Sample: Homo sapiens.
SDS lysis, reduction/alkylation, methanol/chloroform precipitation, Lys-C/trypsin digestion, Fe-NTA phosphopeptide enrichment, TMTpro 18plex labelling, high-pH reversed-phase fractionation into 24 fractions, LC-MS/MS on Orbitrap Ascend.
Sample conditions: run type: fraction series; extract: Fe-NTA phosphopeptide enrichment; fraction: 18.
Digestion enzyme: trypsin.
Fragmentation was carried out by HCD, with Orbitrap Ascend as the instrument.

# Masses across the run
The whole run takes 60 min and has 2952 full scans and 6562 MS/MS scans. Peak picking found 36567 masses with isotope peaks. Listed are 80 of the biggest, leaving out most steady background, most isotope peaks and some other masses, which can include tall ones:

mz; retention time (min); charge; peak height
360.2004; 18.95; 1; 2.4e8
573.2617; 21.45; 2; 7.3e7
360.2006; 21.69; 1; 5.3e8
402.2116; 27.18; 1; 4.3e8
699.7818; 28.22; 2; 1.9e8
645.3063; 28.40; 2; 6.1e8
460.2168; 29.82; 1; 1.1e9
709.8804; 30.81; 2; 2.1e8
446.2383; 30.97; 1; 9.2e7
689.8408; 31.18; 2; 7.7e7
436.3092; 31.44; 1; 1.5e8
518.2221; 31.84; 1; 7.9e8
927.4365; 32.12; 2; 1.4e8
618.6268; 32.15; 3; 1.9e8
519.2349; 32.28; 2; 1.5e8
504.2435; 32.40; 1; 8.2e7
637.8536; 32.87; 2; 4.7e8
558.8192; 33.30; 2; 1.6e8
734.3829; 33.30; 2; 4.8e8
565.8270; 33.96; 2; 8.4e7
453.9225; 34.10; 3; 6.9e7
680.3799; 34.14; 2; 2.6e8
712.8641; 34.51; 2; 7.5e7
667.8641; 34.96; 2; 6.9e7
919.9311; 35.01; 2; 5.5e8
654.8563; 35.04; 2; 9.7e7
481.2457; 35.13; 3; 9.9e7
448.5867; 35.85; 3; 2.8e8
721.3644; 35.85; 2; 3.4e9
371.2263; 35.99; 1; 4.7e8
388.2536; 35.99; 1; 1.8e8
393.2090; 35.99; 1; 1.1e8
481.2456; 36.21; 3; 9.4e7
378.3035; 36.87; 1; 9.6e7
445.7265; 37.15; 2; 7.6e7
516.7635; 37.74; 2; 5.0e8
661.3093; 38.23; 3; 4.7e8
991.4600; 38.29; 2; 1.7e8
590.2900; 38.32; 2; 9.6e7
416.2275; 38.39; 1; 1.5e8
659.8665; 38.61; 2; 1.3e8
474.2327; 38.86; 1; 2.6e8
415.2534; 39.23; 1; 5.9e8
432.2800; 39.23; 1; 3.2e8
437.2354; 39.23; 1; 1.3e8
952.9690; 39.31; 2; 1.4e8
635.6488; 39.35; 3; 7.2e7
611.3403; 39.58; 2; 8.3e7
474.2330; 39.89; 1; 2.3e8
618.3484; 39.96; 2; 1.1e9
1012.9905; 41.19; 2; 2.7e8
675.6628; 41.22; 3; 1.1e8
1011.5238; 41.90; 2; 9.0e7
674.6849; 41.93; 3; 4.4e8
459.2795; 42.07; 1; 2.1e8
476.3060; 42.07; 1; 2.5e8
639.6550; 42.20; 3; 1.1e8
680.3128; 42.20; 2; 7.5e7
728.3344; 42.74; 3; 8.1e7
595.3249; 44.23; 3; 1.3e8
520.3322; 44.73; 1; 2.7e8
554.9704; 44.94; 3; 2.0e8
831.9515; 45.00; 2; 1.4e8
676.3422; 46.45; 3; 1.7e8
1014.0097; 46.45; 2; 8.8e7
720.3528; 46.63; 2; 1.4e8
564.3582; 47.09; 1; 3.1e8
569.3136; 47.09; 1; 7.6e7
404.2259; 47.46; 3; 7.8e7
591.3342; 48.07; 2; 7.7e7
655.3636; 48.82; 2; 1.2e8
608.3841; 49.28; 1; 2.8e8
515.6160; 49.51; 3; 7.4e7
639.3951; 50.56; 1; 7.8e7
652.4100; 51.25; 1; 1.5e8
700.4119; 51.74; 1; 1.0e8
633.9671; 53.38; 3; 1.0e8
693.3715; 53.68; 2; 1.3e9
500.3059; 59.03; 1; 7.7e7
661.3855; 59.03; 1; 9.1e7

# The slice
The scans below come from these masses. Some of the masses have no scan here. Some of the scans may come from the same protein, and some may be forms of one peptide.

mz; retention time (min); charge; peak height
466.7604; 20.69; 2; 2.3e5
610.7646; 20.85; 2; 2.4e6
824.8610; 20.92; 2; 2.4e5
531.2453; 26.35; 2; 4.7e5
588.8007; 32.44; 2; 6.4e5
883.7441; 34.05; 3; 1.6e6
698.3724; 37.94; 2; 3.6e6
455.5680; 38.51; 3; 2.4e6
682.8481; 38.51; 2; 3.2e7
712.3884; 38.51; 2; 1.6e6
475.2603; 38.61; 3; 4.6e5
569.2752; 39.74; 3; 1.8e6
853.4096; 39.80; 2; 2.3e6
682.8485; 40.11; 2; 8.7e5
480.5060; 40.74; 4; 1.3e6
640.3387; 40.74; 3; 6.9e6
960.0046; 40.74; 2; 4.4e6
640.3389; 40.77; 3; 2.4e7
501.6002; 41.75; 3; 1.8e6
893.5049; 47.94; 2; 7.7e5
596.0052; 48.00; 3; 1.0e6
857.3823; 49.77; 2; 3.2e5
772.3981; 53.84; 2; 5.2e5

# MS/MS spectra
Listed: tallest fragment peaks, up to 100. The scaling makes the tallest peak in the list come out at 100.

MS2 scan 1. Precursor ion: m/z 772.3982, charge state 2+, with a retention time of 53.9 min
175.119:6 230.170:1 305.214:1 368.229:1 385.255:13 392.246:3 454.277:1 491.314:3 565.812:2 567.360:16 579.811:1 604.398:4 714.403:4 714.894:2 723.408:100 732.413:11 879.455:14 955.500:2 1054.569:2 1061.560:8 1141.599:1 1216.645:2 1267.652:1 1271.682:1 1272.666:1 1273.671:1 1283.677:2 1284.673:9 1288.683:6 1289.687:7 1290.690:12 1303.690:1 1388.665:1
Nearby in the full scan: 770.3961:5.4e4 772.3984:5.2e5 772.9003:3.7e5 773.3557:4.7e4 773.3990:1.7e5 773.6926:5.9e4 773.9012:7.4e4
Labelled peaks: 723.408 is precursor-H3PO4^2+, 567.360 is y5-H3PO4, 879.455 is b5, 385.255 is y3, 1061.560 is b7-H3PO4, 175.119 is y1, 604.398 is b3, 491.314 is b2, 392.246 is b1, 955.500 is y8-H3PO4, 1054.569 is y9-H3PO4, 368.229 is y3-NH3, 454.277 is y4-H3PO4, 305.214 is whole tag
Sequences that fit: {"[TMTpro]-SVIC[Carbamidomethyl]DIS[Phospho]PLR": "confident"}
Protein: Transcription factor 20 (TCF20, Q9UGU0)

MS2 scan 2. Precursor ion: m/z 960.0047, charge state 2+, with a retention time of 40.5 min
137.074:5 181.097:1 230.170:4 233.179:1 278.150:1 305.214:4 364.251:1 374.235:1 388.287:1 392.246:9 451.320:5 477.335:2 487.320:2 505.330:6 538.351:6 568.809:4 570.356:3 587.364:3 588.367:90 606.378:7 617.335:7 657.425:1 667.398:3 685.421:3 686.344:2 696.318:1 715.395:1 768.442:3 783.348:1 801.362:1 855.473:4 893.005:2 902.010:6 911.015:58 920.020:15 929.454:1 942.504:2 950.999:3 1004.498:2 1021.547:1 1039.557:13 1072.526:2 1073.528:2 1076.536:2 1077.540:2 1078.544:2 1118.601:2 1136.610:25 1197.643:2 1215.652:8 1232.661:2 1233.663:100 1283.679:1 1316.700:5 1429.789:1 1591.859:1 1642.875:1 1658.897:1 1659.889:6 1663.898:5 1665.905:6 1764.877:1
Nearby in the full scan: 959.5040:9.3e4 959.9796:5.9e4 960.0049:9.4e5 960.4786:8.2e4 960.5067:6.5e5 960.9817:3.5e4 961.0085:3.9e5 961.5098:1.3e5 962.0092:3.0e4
Labelled peaks: 1233.663 is y9, 588.367 is b3-H3PO4, 911.015 is precursor-H3PO4^2+, 1136.610 is y8, 1039.557 is y7, 392.246 is b1, 1215.652 is y9-H2O, 617.335 is y9^2+, 505.330 is b2, 538.351 is y2, 1316.700 is y10-H3PO4, 451.320 is y1, 855.473 is y5, 305.214 is whole tag, 568.809 is y8^2+, 667.398 is y3, 950.999 is precursor-H2O^2+, 768.442 is y4, 685.421 is b4-H3PO4, 1118.601 is y8-H2O, 477.335 is a2, 686.344 is b3, 942.504 is y6, 487.320 is b2-H2O, 1429.789 is y11-H3PO4, 1021.547 is y7-H2O, 364.251 is a1, 715.395 is y11-H3PO4^2+, 1283.679 is b10-H3PO4
Sequences that fit: {"[TMTpro]-SLT[Phospho]PPPSSTESK[TMTpro]": "confident"}
Protein: Transcription factor 20 (TCF20, Q9UGU0)

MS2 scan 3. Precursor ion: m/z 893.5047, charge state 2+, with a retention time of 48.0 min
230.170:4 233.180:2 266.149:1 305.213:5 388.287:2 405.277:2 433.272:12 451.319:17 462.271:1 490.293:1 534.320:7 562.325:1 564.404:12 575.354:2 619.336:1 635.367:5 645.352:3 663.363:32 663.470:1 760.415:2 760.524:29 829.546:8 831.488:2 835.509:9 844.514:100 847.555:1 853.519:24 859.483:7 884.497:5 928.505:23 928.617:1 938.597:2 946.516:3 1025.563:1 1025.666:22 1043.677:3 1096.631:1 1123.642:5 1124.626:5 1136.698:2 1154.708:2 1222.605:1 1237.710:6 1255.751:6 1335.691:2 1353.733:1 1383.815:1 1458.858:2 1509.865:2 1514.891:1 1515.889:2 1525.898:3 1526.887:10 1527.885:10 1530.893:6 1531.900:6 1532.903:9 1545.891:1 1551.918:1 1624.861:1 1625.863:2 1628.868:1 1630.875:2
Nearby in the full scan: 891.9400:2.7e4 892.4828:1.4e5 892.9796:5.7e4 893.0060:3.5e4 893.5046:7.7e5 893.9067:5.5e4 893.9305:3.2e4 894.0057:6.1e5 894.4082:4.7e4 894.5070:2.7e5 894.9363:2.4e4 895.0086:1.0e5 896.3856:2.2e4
Labelled peaks: 844.514 is precursor-H3PO4^2+, 663.363 is b3, 760.524 is y4, 928.505 is b6-H3PO4, 1025.666 is y7-H3PO4, 451.319 is y1, 564.404 is y2, 433.272 is b1, 829.546 is y5-H3PO4, 534.320 is b2, 859.483 is b5, 1237.710 is b9-H3PO4, 1255.751 is y9-H3PO4, 1123.642 is y7, 1124.626 is b8-H3PO4, 305.213 is whole tag, 635.367 is a3, 884.497 is precursor-H2O^2+, 645.352 is b3-H2O, 1335.691 is b9, 405.277 is a1, 831.488 is a5, 760.415 is b4, 1154.708 is y8-H3PO4, 928.617 is y6-H3PO4, 663.470 is y3, 1222.605 is b8, 1025.563 is b7-H3PO4, 562.325 is y7^2+, 1353.733 is y9
Sequences that fit: {"[TMTpro]-QTEPVS[Phospho]PVLK[TMTpro]": "confident"}
Protein: ZZ-type zinc finger-containing protein 3 (ZZZ3, Q8IYH5)

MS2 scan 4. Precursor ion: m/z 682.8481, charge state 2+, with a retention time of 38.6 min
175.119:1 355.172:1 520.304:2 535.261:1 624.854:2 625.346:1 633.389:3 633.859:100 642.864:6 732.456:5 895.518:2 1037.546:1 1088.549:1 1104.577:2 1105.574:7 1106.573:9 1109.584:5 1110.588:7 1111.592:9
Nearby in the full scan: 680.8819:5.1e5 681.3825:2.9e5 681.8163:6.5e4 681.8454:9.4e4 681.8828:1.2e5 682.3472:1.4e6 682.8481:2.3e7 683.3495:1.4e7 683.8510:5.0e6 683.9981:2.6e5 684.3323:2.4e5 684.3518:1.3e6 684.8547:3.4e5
Labelled peaks: 633.859 is precursor-H3PO4^2+, 732.456 is b4, 633.389 is b3, 895.518 is b5, 520.304 is b2, 175.119 is y1, 535.261 is y4-H3PO4
Sequences that fit: {"[TMTpro]-SQLVYQS[Phospho]R": "confident"}
Protein: Galectin-3-binding protein (LGALS3BP, Q08380)

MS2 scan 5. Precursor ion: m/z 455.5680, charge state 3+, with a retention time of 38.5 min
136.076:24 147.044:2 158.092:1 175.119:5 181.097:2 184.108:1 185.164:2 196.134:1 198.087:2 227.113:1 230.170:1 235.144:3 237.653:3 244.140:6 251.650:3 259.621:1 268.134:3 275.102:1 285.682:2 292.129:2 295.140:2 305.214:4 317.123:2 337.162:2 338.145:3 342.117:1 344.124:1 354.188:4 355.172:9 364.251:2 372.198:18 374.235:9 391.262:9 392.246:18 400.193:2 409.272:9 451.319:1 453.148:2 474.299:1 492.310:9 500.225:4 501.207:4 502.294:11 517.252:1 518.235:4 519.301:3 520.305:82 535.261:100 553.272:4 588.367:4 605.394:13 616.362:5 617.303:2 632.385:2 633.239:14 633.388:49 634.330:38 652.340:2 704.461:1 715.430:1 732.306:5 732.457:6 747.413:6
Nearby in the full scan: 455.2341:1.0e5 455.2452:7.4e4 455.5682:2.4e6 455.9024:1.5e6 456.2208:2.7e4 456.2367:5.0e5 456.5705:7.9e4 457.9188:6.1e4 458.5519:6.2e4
The same neutral mass as scan 4, at another charge and at about the same time. Recurring here: scan 4's b2, b3, b4 and y1.
Labelled peaks: 535.261 is y4-H3PO4, 520.305 is b2, 633.388 is b3, 634.330 is y5-H3PO4, 136.076 is imm. Y, 372.198 is y3-H3PO4, 392.246 is b1, 633.239 is y4, 605.394 is a3, 502.294 is b2-H2O, 492.310 is a2, 747.413 is y6-H3PO4, 244.140 is y2-H3PO4, 732.457 is b4, 175.119 is y1, 732.306 is y5, 616.362 is b3-NH3, 305.214 is whole tag, 268.134 is y4-H3PO4^2+, 317.123 is y4^2+, 364.251 is a1, 292.129 is internal-YQ, 453.148 is y3-NH3, 342.117 is y2, 158.092 is y1-NH3, 715.430 is b4-NH3, 704.461 is a4
Sequences that fit: {"[TMTpro]-SQLVYQS[Phospho]R": "confident"}
Protein: Galectin-3-binding protein (LGALS3BP, Q08380)

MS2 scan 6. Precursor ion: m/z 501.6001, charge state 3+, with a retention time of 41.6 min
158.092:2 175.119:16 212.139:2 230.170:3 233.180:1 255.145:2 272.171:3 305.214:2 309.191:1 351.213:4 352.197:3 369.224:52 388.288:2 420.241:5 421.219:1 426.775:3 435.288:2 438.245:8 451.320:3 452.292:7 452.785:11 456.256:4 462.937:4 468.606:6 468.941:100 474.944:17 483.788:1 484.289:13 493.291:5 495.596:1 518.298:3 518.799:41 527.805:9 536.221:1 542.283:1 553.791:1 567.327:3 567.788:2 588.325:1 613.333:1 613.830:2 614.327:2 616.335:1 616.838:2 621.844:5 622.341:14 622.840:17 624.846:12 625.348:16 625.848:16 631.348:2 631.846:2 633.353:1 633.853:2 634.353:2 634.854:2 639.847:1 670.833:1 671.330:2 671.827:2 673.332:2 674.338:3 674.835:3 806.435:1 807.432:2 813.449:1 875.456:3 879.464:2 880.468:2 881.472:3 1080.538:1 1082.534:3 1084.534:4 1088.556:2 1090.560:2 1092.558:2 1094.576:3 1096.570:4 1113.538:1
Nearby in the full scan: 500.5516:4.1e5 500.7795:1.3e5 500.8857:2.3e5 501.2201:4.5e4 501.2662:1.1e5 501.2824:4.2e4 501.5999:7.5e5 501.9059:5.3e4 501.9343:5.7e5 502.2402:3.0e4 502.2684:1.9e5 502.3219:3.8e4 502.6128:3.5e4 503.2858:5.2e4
Labelled peaks: 468.941 is precursor-H3PO4^3+, 369.224 is y3, 518.799 is b4-H3PO4^2+, 175.119 is y1, 484.289 is b3^2+, 438.245 is y4-H3PO4, 493.291 is y6-H3PO4^2+, 420.241 is b1, 351.213 is y3-H2O, 352.197 is y3-NH3, 272.171 is y2, 426.775 is b2^2+, 567.327 is b5-H3PO4^2+, 255.145 is y2-NH3, 305.214 is whole tag, 158.092 is y1-NH3, 567.788 is b4^2+, 536.221 is y4, 495.596 is precursor-H2O^3+, 542.283 is y6^2+
Sequences that fit: {"[TMTpro]-DK[TMTpro]DS[Phospho]PPR": "confident"}
Protein: Ankyrin repeat domain-containing protein 11 (ANKRD11, Q6UB99)

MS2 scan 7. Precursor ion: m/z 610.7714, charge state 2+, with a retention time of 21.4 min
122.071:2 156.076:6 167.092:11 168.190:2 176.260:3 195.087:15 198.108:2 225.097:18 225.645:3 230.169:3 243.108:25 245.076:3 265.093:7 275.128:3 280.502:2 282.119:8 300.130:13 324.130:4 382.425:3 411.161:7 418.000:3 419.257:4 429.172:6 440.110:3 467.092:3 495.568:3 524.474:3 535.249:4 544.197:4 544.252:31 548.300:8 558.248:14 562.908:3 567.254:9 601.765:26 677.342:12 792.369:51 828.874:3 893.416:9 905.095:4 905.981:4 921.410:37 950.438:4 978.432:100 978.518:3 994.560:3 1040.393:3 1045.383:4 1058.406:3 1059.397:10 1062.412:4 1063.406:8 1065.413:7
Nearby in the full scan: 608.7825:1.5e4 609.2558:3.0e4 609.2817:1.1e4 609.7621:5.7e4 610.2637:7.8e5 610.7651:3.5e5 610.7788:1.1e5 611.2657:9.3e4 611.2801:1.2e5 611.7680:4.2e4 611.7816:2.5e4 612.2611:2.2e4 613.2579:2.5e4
Labelled peaks: 978.432 is b6, 792.369 is b4, 921.410 is b5, 601.765 is precursor-H2O^2+, 243.108 is y2, 225.097 is y2-H2O, 195.087 is internal-GH, 558.248 is b7^2+, 300.130 is y3, 677.342 is b3, 167.092 is internal-GH-CO, 893.416 is a5, 548.300 is b2, 282.119 is y3-H2O, 411.161 is y4-H2O, 429.172 is y4, 324.130 is internal-EGH, 544.197 is y5, 419.257 is b1, 950.438 is a6, 245.076 is internal-ED
Sequences that fit: {"[TMTpro]-NEEDEGHS": "confident"}
Protein: Heterogeneous nuclear ribonucleoprotein D0 (HNRNPD, Q14103)

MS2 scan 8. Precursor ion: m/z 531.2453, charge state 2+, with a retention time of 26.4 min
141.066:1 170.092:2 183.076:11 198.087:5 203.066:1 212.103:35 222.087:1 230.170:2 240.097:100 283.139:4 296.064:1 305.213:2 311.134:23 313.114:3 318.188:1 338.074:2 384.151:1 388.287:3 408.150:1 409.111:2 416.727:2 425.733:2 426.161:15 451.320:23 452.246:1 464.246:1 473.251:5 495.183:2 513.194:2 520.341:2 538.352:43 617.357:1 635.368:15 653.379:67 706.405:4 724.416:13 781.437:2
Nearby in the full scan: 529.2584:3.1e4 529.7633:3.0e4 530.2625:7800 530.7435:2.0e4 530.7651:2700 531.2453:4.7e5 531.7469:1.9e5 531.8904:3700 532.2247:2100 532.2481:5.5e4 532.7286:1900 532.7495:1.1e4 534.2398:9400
Labelled peaks: 240.097 is b3-H3PO4, 653.379 is y3, 538.352 is y2, 311.134 is b4-H3PO4, 451.320 is y1, 426.161 is b5-H3PO4, 635.368 is y3-H2O, 724.416 is y4, 183.076 is b2-H3PO4, 706.405 is y4-H2O, 425.733 is y6-H3PO4^2+, 513.194 is b6-H3PO4, 781.437 is y5, 305.213 is whole tag, 520.341 is y2-H2O, 338.074 is b3, 409.111 is b4, 296.064 is internal-S[Phospho]GA, 203.066 is internal-DS
Sequences that fit: {"[Acetyl]-AS[Phospho]GADSK[TMTpro]": "confident"}
Protein: Ankyrin repeat domain-containing protein 11 (ANKRD11, Q6UB99) (or a close relative)

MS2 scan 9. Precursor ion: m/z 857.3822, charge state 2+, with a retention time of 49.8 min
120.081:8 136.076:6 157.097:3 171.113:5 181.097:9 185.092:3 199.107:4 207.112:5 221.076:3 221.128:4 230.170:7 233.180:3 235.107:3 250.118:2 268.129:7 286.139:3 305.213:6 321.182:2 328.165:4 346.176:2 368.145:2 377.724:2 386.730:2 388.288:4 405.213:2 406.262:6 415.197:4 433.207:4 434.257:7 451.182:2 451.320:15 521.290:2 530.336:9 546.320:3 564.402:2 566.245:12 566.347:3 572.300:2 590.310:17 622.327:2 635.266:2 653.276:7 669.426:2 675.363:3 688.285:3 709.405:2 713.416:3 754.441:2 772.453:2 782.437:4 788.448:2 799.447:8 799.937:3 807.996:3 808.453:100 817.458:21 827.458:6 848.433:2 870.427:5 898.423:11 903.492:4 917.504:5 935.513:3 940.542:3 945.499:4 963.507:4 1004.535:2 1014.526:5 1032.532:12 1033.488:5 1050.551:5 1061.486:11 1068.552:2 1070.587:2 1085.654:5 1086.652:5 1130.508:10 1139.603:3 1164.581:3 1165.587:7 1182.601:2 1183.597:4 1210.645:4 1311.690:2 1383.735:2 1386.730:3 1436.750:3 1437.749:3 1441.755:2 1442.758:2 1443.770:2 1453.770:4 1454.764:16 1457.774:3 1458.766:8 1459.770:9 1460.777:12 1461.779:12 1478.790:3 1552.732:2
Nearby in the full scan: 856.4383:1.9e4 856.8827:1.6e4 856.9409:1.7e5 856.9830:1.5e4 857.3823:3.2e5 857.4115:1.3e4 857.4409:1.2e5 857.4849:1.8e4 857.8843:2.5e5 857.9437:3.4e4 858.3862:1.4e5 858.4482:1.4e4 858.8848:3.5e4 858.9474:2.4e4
Labelled peaks: nothing assigned
Sequences that fit: unknown

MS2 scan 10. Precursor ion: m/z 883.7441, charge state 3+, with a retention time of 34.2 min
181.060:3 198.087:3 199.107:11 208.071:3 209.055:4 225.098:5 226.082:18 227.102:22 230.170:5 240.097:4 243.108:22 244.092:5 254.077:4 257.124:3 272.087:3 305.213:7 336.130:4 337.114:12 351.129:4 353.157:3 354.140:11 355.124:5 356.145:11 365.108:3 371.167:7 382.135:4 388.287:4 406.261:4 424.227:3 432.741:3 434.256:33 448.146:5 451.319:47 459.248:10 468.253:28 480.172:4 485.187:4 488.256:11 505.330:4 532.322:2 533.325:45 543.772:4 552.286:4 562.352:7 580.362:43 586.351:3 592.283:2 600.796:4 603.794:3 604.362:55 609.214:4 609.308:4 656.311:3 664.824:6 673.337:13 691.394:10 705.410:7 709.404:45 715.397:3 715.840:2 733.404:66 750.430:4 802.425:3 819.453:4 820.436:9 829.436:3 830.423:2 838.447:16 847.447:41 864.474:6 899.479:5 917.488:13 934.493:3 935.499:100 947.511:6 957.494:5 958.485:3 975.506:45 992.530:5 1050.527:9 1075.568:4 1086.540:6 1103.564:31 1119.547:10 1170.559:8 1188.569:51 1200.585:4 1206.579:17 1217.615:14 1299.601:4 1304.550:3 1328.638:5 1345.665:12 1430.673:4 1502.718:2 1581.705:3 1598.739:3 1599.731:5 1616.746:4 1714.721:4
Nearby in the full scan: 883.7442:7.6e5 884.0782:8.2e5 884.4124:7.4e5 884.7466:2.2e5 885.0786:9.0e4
Labelled peaks: 935.499 is y5, 733.404 is b4, 604.362 is b3, 451.319 is y1, 975.506 is b6, 709.404 is y3, 533.325 is b2, 580.362 is y2, 847.447 is b5, 434.256 is b1, 1103.564 is b7, 468.253 is y5^2+, 243.108 is internal-NQ, 227.102 is internal-PE, 226.082 is internal-EN-H2O, 1206.579 is y8-H3PO4, 838.447 is y4, 1217.615 is b8, 917.488 is y5-H2O, 1345.665 is b9, 356.145 is internal-PEE, 199.107 is internal-PE-CO, 459.248 is y5-H2O^2+, 691.394 is y3-H2O, 1119.547 is y7-H3PO4, 1050.527 is y6, 820.436 is y4-H2O, 562.352 is y2-H2O, 705.410 is a4, 305.213 is whole tag, 371.167 is internal-NQQ, 947.511 is a6, 1086.540 is b7-NH3, 1328.638 is b9-NH3, 244.092 is internal-EN, 957.494 is b6-H2O, 1200.585 is b8-NH3, 1616.746 is b12-H3PO4, 406.261 is a1, 505.330 is a2, 1075.568 is a7, 819.453 is a5, 485.187 is internal-PEEE, 1714.721 is b12, 1304.550 is y8, 829.436 is b5-H2O, 958.485 is b6-NH3, 586.351 is b3-H2O, 257.124 is internal-QQ, 715.397 is b4-H2O, 603.794 is y8-H3PO4^2+, 830.423 is b5-NH3
Sequences that fit: {"[TMTpro]-EVAENQQNQSS[Phospho]DPEEEK[TMTpro]": "fairly confident", "[TMTpro]-EVAENQQNQS[Phospho]SDPEEEK[TMTpro]": "doubtful"}
The doubt is over which residue is modified.
Protein: Band 4.1-like protein 2 (EPB41L2, O43491)

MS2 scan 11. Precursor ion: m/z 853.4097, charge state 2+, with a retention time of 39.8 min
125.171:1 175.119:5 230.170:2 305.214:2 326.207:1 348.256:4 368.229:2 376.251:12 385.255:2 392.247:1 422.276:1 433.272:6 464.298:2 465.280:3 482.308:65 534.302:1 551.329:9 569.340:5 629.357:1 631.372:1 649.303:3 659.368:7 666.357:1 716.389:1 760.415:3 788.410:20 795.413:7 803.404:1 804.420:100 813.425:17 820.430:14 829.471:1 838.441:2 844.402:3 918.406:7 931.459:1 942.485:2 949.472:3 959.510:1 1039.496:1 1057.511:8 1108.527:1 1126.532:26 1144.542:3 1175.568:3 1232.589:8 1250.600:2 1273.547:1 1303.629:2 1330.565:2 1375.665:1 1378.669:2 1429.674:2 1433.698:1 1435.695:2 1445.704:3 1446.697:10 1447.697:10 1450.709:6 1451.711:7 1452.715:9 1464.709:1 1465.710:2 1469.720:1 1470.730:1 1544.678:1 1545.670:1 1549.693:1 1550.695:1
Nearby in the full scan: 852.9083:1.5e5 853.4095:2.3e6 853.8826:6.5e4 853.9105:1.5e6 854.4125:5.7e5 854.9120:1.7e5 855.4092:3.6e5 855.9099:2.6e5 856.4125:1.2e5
Labelled peaks: 804.420 is precursor-H3PO4^2+, 482.308 is y4, 1126.532 is b9-H3PO4, 788.410 is b5, 820.430 is y8-H3PO4, 376.251 is b1, 551.329 is y5-H3PO4, 1057.511 is b8, 1232.589 is y12-H3PO4, 918.406 is y8, 659.368 is b4, 433.272 is b2, 175.119 is y1, 348.256 is a1, 649.303 is y5, 760.415 is a5, 949.472 is y9-H3PO4, 844.402 is precursor-H2O^2+, 1175.568 is y11-H3PO4, 465.280 is y4-NH3, 305.214 is whole tag, 1330.565 is y12, 464.298 is y4-H2O, 385.255 is y3, 368.229 is y3-NH3, 942.485 is b7, 631.372 is a4, 666.357 is y6-H3PO4, 1273.547 is y11, 1039.496 is b8-H2O
Sequences that fit: {"[TMTpro]-AGPEEPGDS[Phospho]PPLR": "confident"}
Protein: Sterol regulatory element-binding protein cleavage-activating protein (SCAP, Q12770)

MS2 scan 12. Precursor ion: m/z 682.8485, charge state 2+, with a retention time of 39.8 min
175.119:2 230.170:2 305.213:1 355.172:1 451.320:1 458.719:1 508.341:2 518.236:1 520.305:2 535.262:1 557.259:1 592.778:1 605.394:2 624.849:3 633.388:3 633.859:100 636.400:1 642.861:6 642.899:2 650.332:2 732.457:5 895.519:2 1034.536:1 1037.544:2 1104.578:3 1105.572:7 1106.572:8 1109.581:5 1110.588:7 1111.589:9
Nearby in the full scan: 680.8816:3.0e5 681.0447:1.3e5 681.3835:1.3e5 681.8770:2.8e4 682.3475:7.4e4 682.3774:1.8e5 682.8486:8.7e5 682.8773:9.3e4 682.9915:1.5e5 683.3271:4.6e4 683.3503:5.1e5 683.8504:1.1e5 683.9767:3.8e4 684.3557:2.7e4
The same neutral mass as scan 5, at another charge. Shared peaks include that scan's b2, b3, b4 and y1.
Labelled peaks: 633.859 is precursor-H3PO4^2+, 732.457 is b4, 633.388 is b3, 605.394 is a3, 895.519 is b5, 520.305 is b2, 175.119 is y1, 535.262 is y4-H3PO4, 305.213 is whole tag
Sequences that fit: {"[TMTpro]-SQLVYQS[Phospho]R": "confident"}
Protein: Galectin-3-binding protein (LGALS3BP, Q08380)

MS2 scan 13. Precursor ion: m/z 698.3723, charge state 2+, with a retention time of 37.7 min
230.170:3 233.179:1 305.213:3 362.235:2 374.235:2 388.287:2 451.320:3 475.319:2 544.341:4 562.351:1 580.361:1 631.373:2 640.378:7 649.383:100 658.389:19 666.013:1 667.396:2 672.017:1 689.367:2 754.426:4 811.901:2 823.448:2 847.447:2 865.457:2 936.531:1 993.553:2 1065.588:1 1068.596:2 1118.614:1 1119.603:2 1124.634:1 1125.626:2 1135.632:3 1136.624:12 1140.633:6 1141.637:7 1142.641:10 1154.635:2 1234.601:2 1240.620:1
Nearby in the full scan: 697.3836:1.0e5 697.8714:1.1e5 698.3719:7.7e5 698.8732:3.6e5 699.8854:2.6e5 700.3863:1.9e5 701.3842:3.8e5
Labelled peaks: 649.383 is precursor-H3PO4^2+, 754.426 is y4, 544.341 is b3-H3PO4, 451.320 is y1, 305.213 is whole tag, 847.447 is b6-H3PO4, 475.319 is b2, 689.367 is precursor-H2O^2+, 362.235 is b1, 823.448 is y5-H3PO4, 667.396 is y3, 631.373 is b4-H3PO4, 936.531 is y6-H3PO4, 580.361 is y2, 562.351 is y2-H2O
Sequences that fit: {"[TMTpro]-GLS[Phospho]SSEK[TMTpro]": "fairly confident"}
Protein: ZZ-type zinc finger-containing protein 3 (ZZZ3, Q8IYH5)

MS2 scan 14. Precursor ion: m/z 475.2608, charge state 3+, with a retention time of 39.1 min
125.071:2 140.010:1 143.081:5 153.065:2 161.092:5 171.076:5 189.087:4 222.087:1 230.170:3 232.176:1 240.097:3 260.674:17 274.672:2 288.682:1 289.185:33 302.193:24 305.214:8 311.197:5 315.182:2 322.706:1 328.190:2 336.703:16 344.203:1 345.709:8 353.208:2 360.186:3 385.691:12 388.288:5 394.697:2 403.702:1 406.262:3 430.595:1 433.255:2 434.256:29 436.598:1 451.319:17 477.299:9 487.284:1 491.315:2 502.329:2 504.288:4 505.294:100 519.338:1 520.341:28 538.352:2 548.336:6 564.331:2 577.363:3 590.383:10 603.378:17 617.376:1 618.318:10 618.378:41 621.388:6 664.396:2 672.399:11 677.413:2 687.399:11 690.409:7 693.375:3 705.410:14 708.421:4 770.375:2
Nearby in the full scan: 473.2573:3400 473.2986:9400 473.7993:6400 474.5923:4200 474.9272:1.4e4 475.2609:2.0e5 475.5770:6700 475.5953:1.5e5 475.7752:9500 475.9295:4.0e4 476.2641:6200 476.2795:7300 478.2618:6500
Labelled peaks: 505.294 is b2, 618.378 is b3, 434.256 is b1, 520.341 is y2-H3PO4, 451.319 is y1, 260.674 is y2-H3PO4^2+, 705.410 is b4, 687.399 is b4-H2O, 618.318 is y2, 590.383 is a3, 477.299 is a2, 305.214 is whole tag, 621.388 is y3-H3PO4, 171.076 is internal-ST-H2O, 161.092 is internal-ST-CO, 311.197 is y3-H3PO4^2+, 189.087 is internal-ST, 708.421 is y4-H3PO4, 406.262 is a1, 360.186 is y3^2+, 677.413 is a4, 394.697 is y4-H2O^2+, 403.702 is y4^2+, 487.284 is b2-H2O
Sequences that fit: {"[TMTpro]-EAISTS[Phospho]K[TMTpro]": "confident"}
Protein: Synaptosomal-associated protein 29 (SNAP29, O95721)

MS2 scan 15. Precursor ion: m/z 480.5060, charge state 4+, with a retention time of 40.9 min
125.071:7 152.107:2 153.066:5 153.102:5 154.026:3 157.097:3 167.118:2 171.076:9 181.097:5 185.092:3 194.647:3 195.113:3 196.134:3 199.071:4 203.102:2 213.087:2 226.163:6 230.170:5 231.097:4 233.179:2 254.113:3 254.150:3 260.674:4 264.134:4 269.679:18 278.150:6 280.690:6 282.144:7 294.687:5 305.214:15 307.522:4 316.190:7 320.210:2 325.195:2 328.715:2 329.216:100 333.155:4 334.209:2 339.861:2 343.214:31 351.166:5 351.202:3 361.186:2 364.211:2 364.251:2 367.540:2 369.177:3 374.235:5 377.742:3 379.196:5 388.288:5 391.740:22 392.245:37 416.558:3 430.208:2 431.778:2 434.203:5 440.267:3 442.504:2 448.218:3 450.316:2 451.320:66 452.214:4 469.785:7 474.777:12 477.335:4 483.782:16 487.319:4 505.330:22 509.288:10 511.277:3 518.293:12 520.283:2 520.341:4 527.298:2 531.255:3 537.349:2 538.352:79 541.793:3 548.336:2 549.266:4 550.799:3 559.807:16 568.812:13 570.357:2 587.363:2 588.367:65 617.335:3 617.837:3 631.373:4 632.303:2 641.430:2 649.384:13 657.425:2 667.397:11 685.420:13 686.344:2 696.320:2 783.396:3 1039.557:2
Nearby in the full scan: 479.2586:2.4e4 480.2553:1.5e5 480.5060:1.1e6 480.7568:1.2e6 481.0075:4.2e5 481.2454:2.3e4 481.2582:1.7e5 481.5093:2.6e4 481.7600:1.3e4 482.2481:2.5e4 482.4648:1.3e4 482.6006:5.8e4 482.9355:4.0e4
The same neutral mass as scan 2, in a different charge state and at about the same time. The peaks in common include that scan's b2, b3, y1, y2, y3, y7, y8^2+ and y9^2+.
Labelled peaks: 538.352 is y2, 451.320 is y1, 588.367 is b3-H3PO4, 392.245 is b1, 505.330 is b2, 269.679 is y2^2+, 559.807 is y8-H2O^2+, 305.214 is whole tag, 685.420 is b4-H3PO4, 568.812 is y8^2+, 649.384 is y3-H2O, 667.397 is y3, 282.144 is internal-PPS, 226.163 is y1^2+, 379.196 is internal-PPPS, 520.341 is y2-H2O, 260.674 is y2-H2O^2+, 477.335 is a2, 231.097 is internal-TE, 264.134 is internal-PPS-H2O, 487.319 is b2-H2O, 195.113 is internal-PP, 185.092 is internal-PS, 617.837 is y9^2+ 13C, 511.277 is y7-H2O^2+, 783.396 is b4, 157.097 is internal-PS-CO, 617.335 is y9^2+, 369.177 is internal-PPSS, 203.102 is internal-TE-CO, 686.344 is b3, 167.118 is internal-PP-CO, 364.251 is a1, 213.087 is internal-TE-H2O, 325.195 is y3-H2O^2+, 520.283 is y7^2+, 1039.557 is y7
Sequences that fit: {"[TMTpro]-SLT[Phospho]PPPSSTESK[TMTpro]": "confident"}
Protein: Transcription factor 20 (TCF20, Q9UGU0)

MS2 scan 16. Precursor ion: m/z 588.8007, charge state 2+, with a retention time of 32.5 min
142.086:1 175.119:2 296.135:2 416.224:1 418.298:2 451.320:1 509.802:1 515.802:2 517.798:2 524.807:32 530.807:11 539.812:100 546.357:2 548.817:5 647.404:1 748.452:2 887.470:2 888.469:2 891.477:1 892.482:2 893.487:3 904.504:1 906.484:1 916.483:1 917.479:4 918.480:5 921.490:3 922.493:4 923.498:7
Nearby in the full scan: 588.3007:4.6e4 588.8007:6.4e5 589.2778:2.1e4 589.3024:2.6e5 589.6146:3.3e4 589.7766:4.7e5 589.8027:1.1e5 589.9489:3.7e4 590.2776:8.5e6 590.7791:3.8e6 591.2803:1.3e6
Labelled peaks: 539.812 is precursor-H3PO4^2+, 748.452 is b4, 418.298 is b1, 546.357 is b2, 175.119 is y1, 904.504 is b6-H3PO4, 647.404 is b3
Sequences that fit: {"[TMTpro]-LQTTS[Phospho]SR": "tentative", "[TMTpro]-LQTTSS[Phospho]R": "tentative"}
The doubt is over which residue is modified.
Protein: GRAM domain-containing protein 4 (GRAMD4, Q6IC98)

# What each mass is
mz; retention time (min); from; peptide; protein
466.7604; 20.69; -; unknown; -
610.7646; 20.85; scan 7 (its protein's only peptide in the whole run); [TMTpro]-NEEDEGHS; HNRNPD (rests on one peptide)
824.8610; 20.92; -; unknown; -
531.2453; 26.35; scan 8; [Acetyl]-AS[Phospho]GADSK[TMTpro]; ANKRD11 (or a close relative)
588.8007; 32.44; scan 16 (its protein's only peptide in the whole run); [TMTpro]-LQTTS[Phospho]SR (site uncertain); GRAMD4 (rests on one peptide)
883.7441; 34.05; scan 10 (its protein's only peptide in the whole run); [TMTpro]-EVAENQQNQSS[Phospho]DPEEEK[TMTpro] (site uncertain); EPB41L2 (rests on one peptide)
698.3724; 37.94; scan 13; [TMTpro]-GLS[Phospho]SSEK[TMTpro]; ZZZ3
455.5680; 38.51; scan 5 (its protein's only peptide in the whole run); [TMTpro]-SQLVYQS[Phospho]R; LGALS3BP (rests on one peptide)
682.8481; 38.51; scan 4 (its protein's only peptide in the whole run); [TMTpro]-SQLVYQS[Phospho]R; LGALS3BP (rests on one peptide)
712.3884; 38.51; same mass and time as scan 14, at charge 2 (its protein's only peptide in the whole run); [TMTpro]-EAISTS[Phospho]K[TMTpro]; SNAP29 (rests on one peptide)
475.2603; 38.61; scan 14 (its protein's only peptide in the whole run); [TMTpro]-EAISTS[Phospho]K[TMTpro]; SNAP29 (rests on one peptide)
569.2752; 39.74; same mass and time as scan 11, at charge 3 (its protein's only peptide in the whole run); [TMTpro]-AGPEEPGDS[Phospho]PPLR; SCAP (rests on one peptide)
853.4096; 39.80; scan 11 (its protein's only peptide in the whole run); [TMTpro]-AGPEEPGDS[Phospho]PPLR; SCAP (rests on one peptide)
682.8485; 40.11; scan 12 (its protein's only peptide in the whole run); [TMTpro]-SQLVYQS[Phospho]R; LGALS3BP (rests on one peptide)
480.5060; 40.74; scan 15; [TMTpro]-SLT[Phospho]PPPSSTESK[TMTpro]; TCF20
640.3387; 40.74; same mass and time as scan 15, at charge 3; [TMTpro]-SLT[Phospho]PPPSSTESK[TMTpro]; TCF20
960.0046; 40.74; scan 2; [TMTpro]-SLT[Phospho]PPPSSTESK[TMTpro]; TCF20
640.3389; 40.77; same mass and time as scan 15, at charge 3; [TMTpro]-SLT[Phospho]PPPSSTESK[TMTpro]; TCF20
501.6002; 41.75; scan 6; [TMTpro]-DK[TMTpro]DS[Phospho]PPR; ANKRD11
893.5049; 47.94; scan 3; [TMTpro]-QTEPVS[Phospho]PVLK[TMTpro]; ZZZ3
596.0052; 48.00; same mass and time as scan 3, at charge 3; [TMTpro]-QTEPVS[Phospho]PVLK[TMTpro]; ZZZ3
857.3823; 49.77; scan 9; unknown; -
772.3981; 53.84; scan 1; [TMTpro]-SVIC[Carbamidomethyl]DIS[Phospho]PLR; TCF20

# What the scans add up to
- Scans 1, 2 and 15: 2 peptides of Transcription factor 20 (TCF20, Q9UGU0). These scans cover residues 865-874 and 1669-1680 of its 1960 residues.
- Scans 3 and 13: 2 peptides of ZZ-type zinc finger-containing protein 3 (ZZZ3, Q8IYH5). These scans cover residues 87-93 and 108-117 of its 903 residues.
- Scans 6 and 8: 2 peptides of Ankyrin repeat domain-containing protein 11 (ANKRD11, Q6UB99). These scans cover residues 1506-1512 and 1671-1677 of its 2663 residues. 1 of the peptides could also come from a close relative.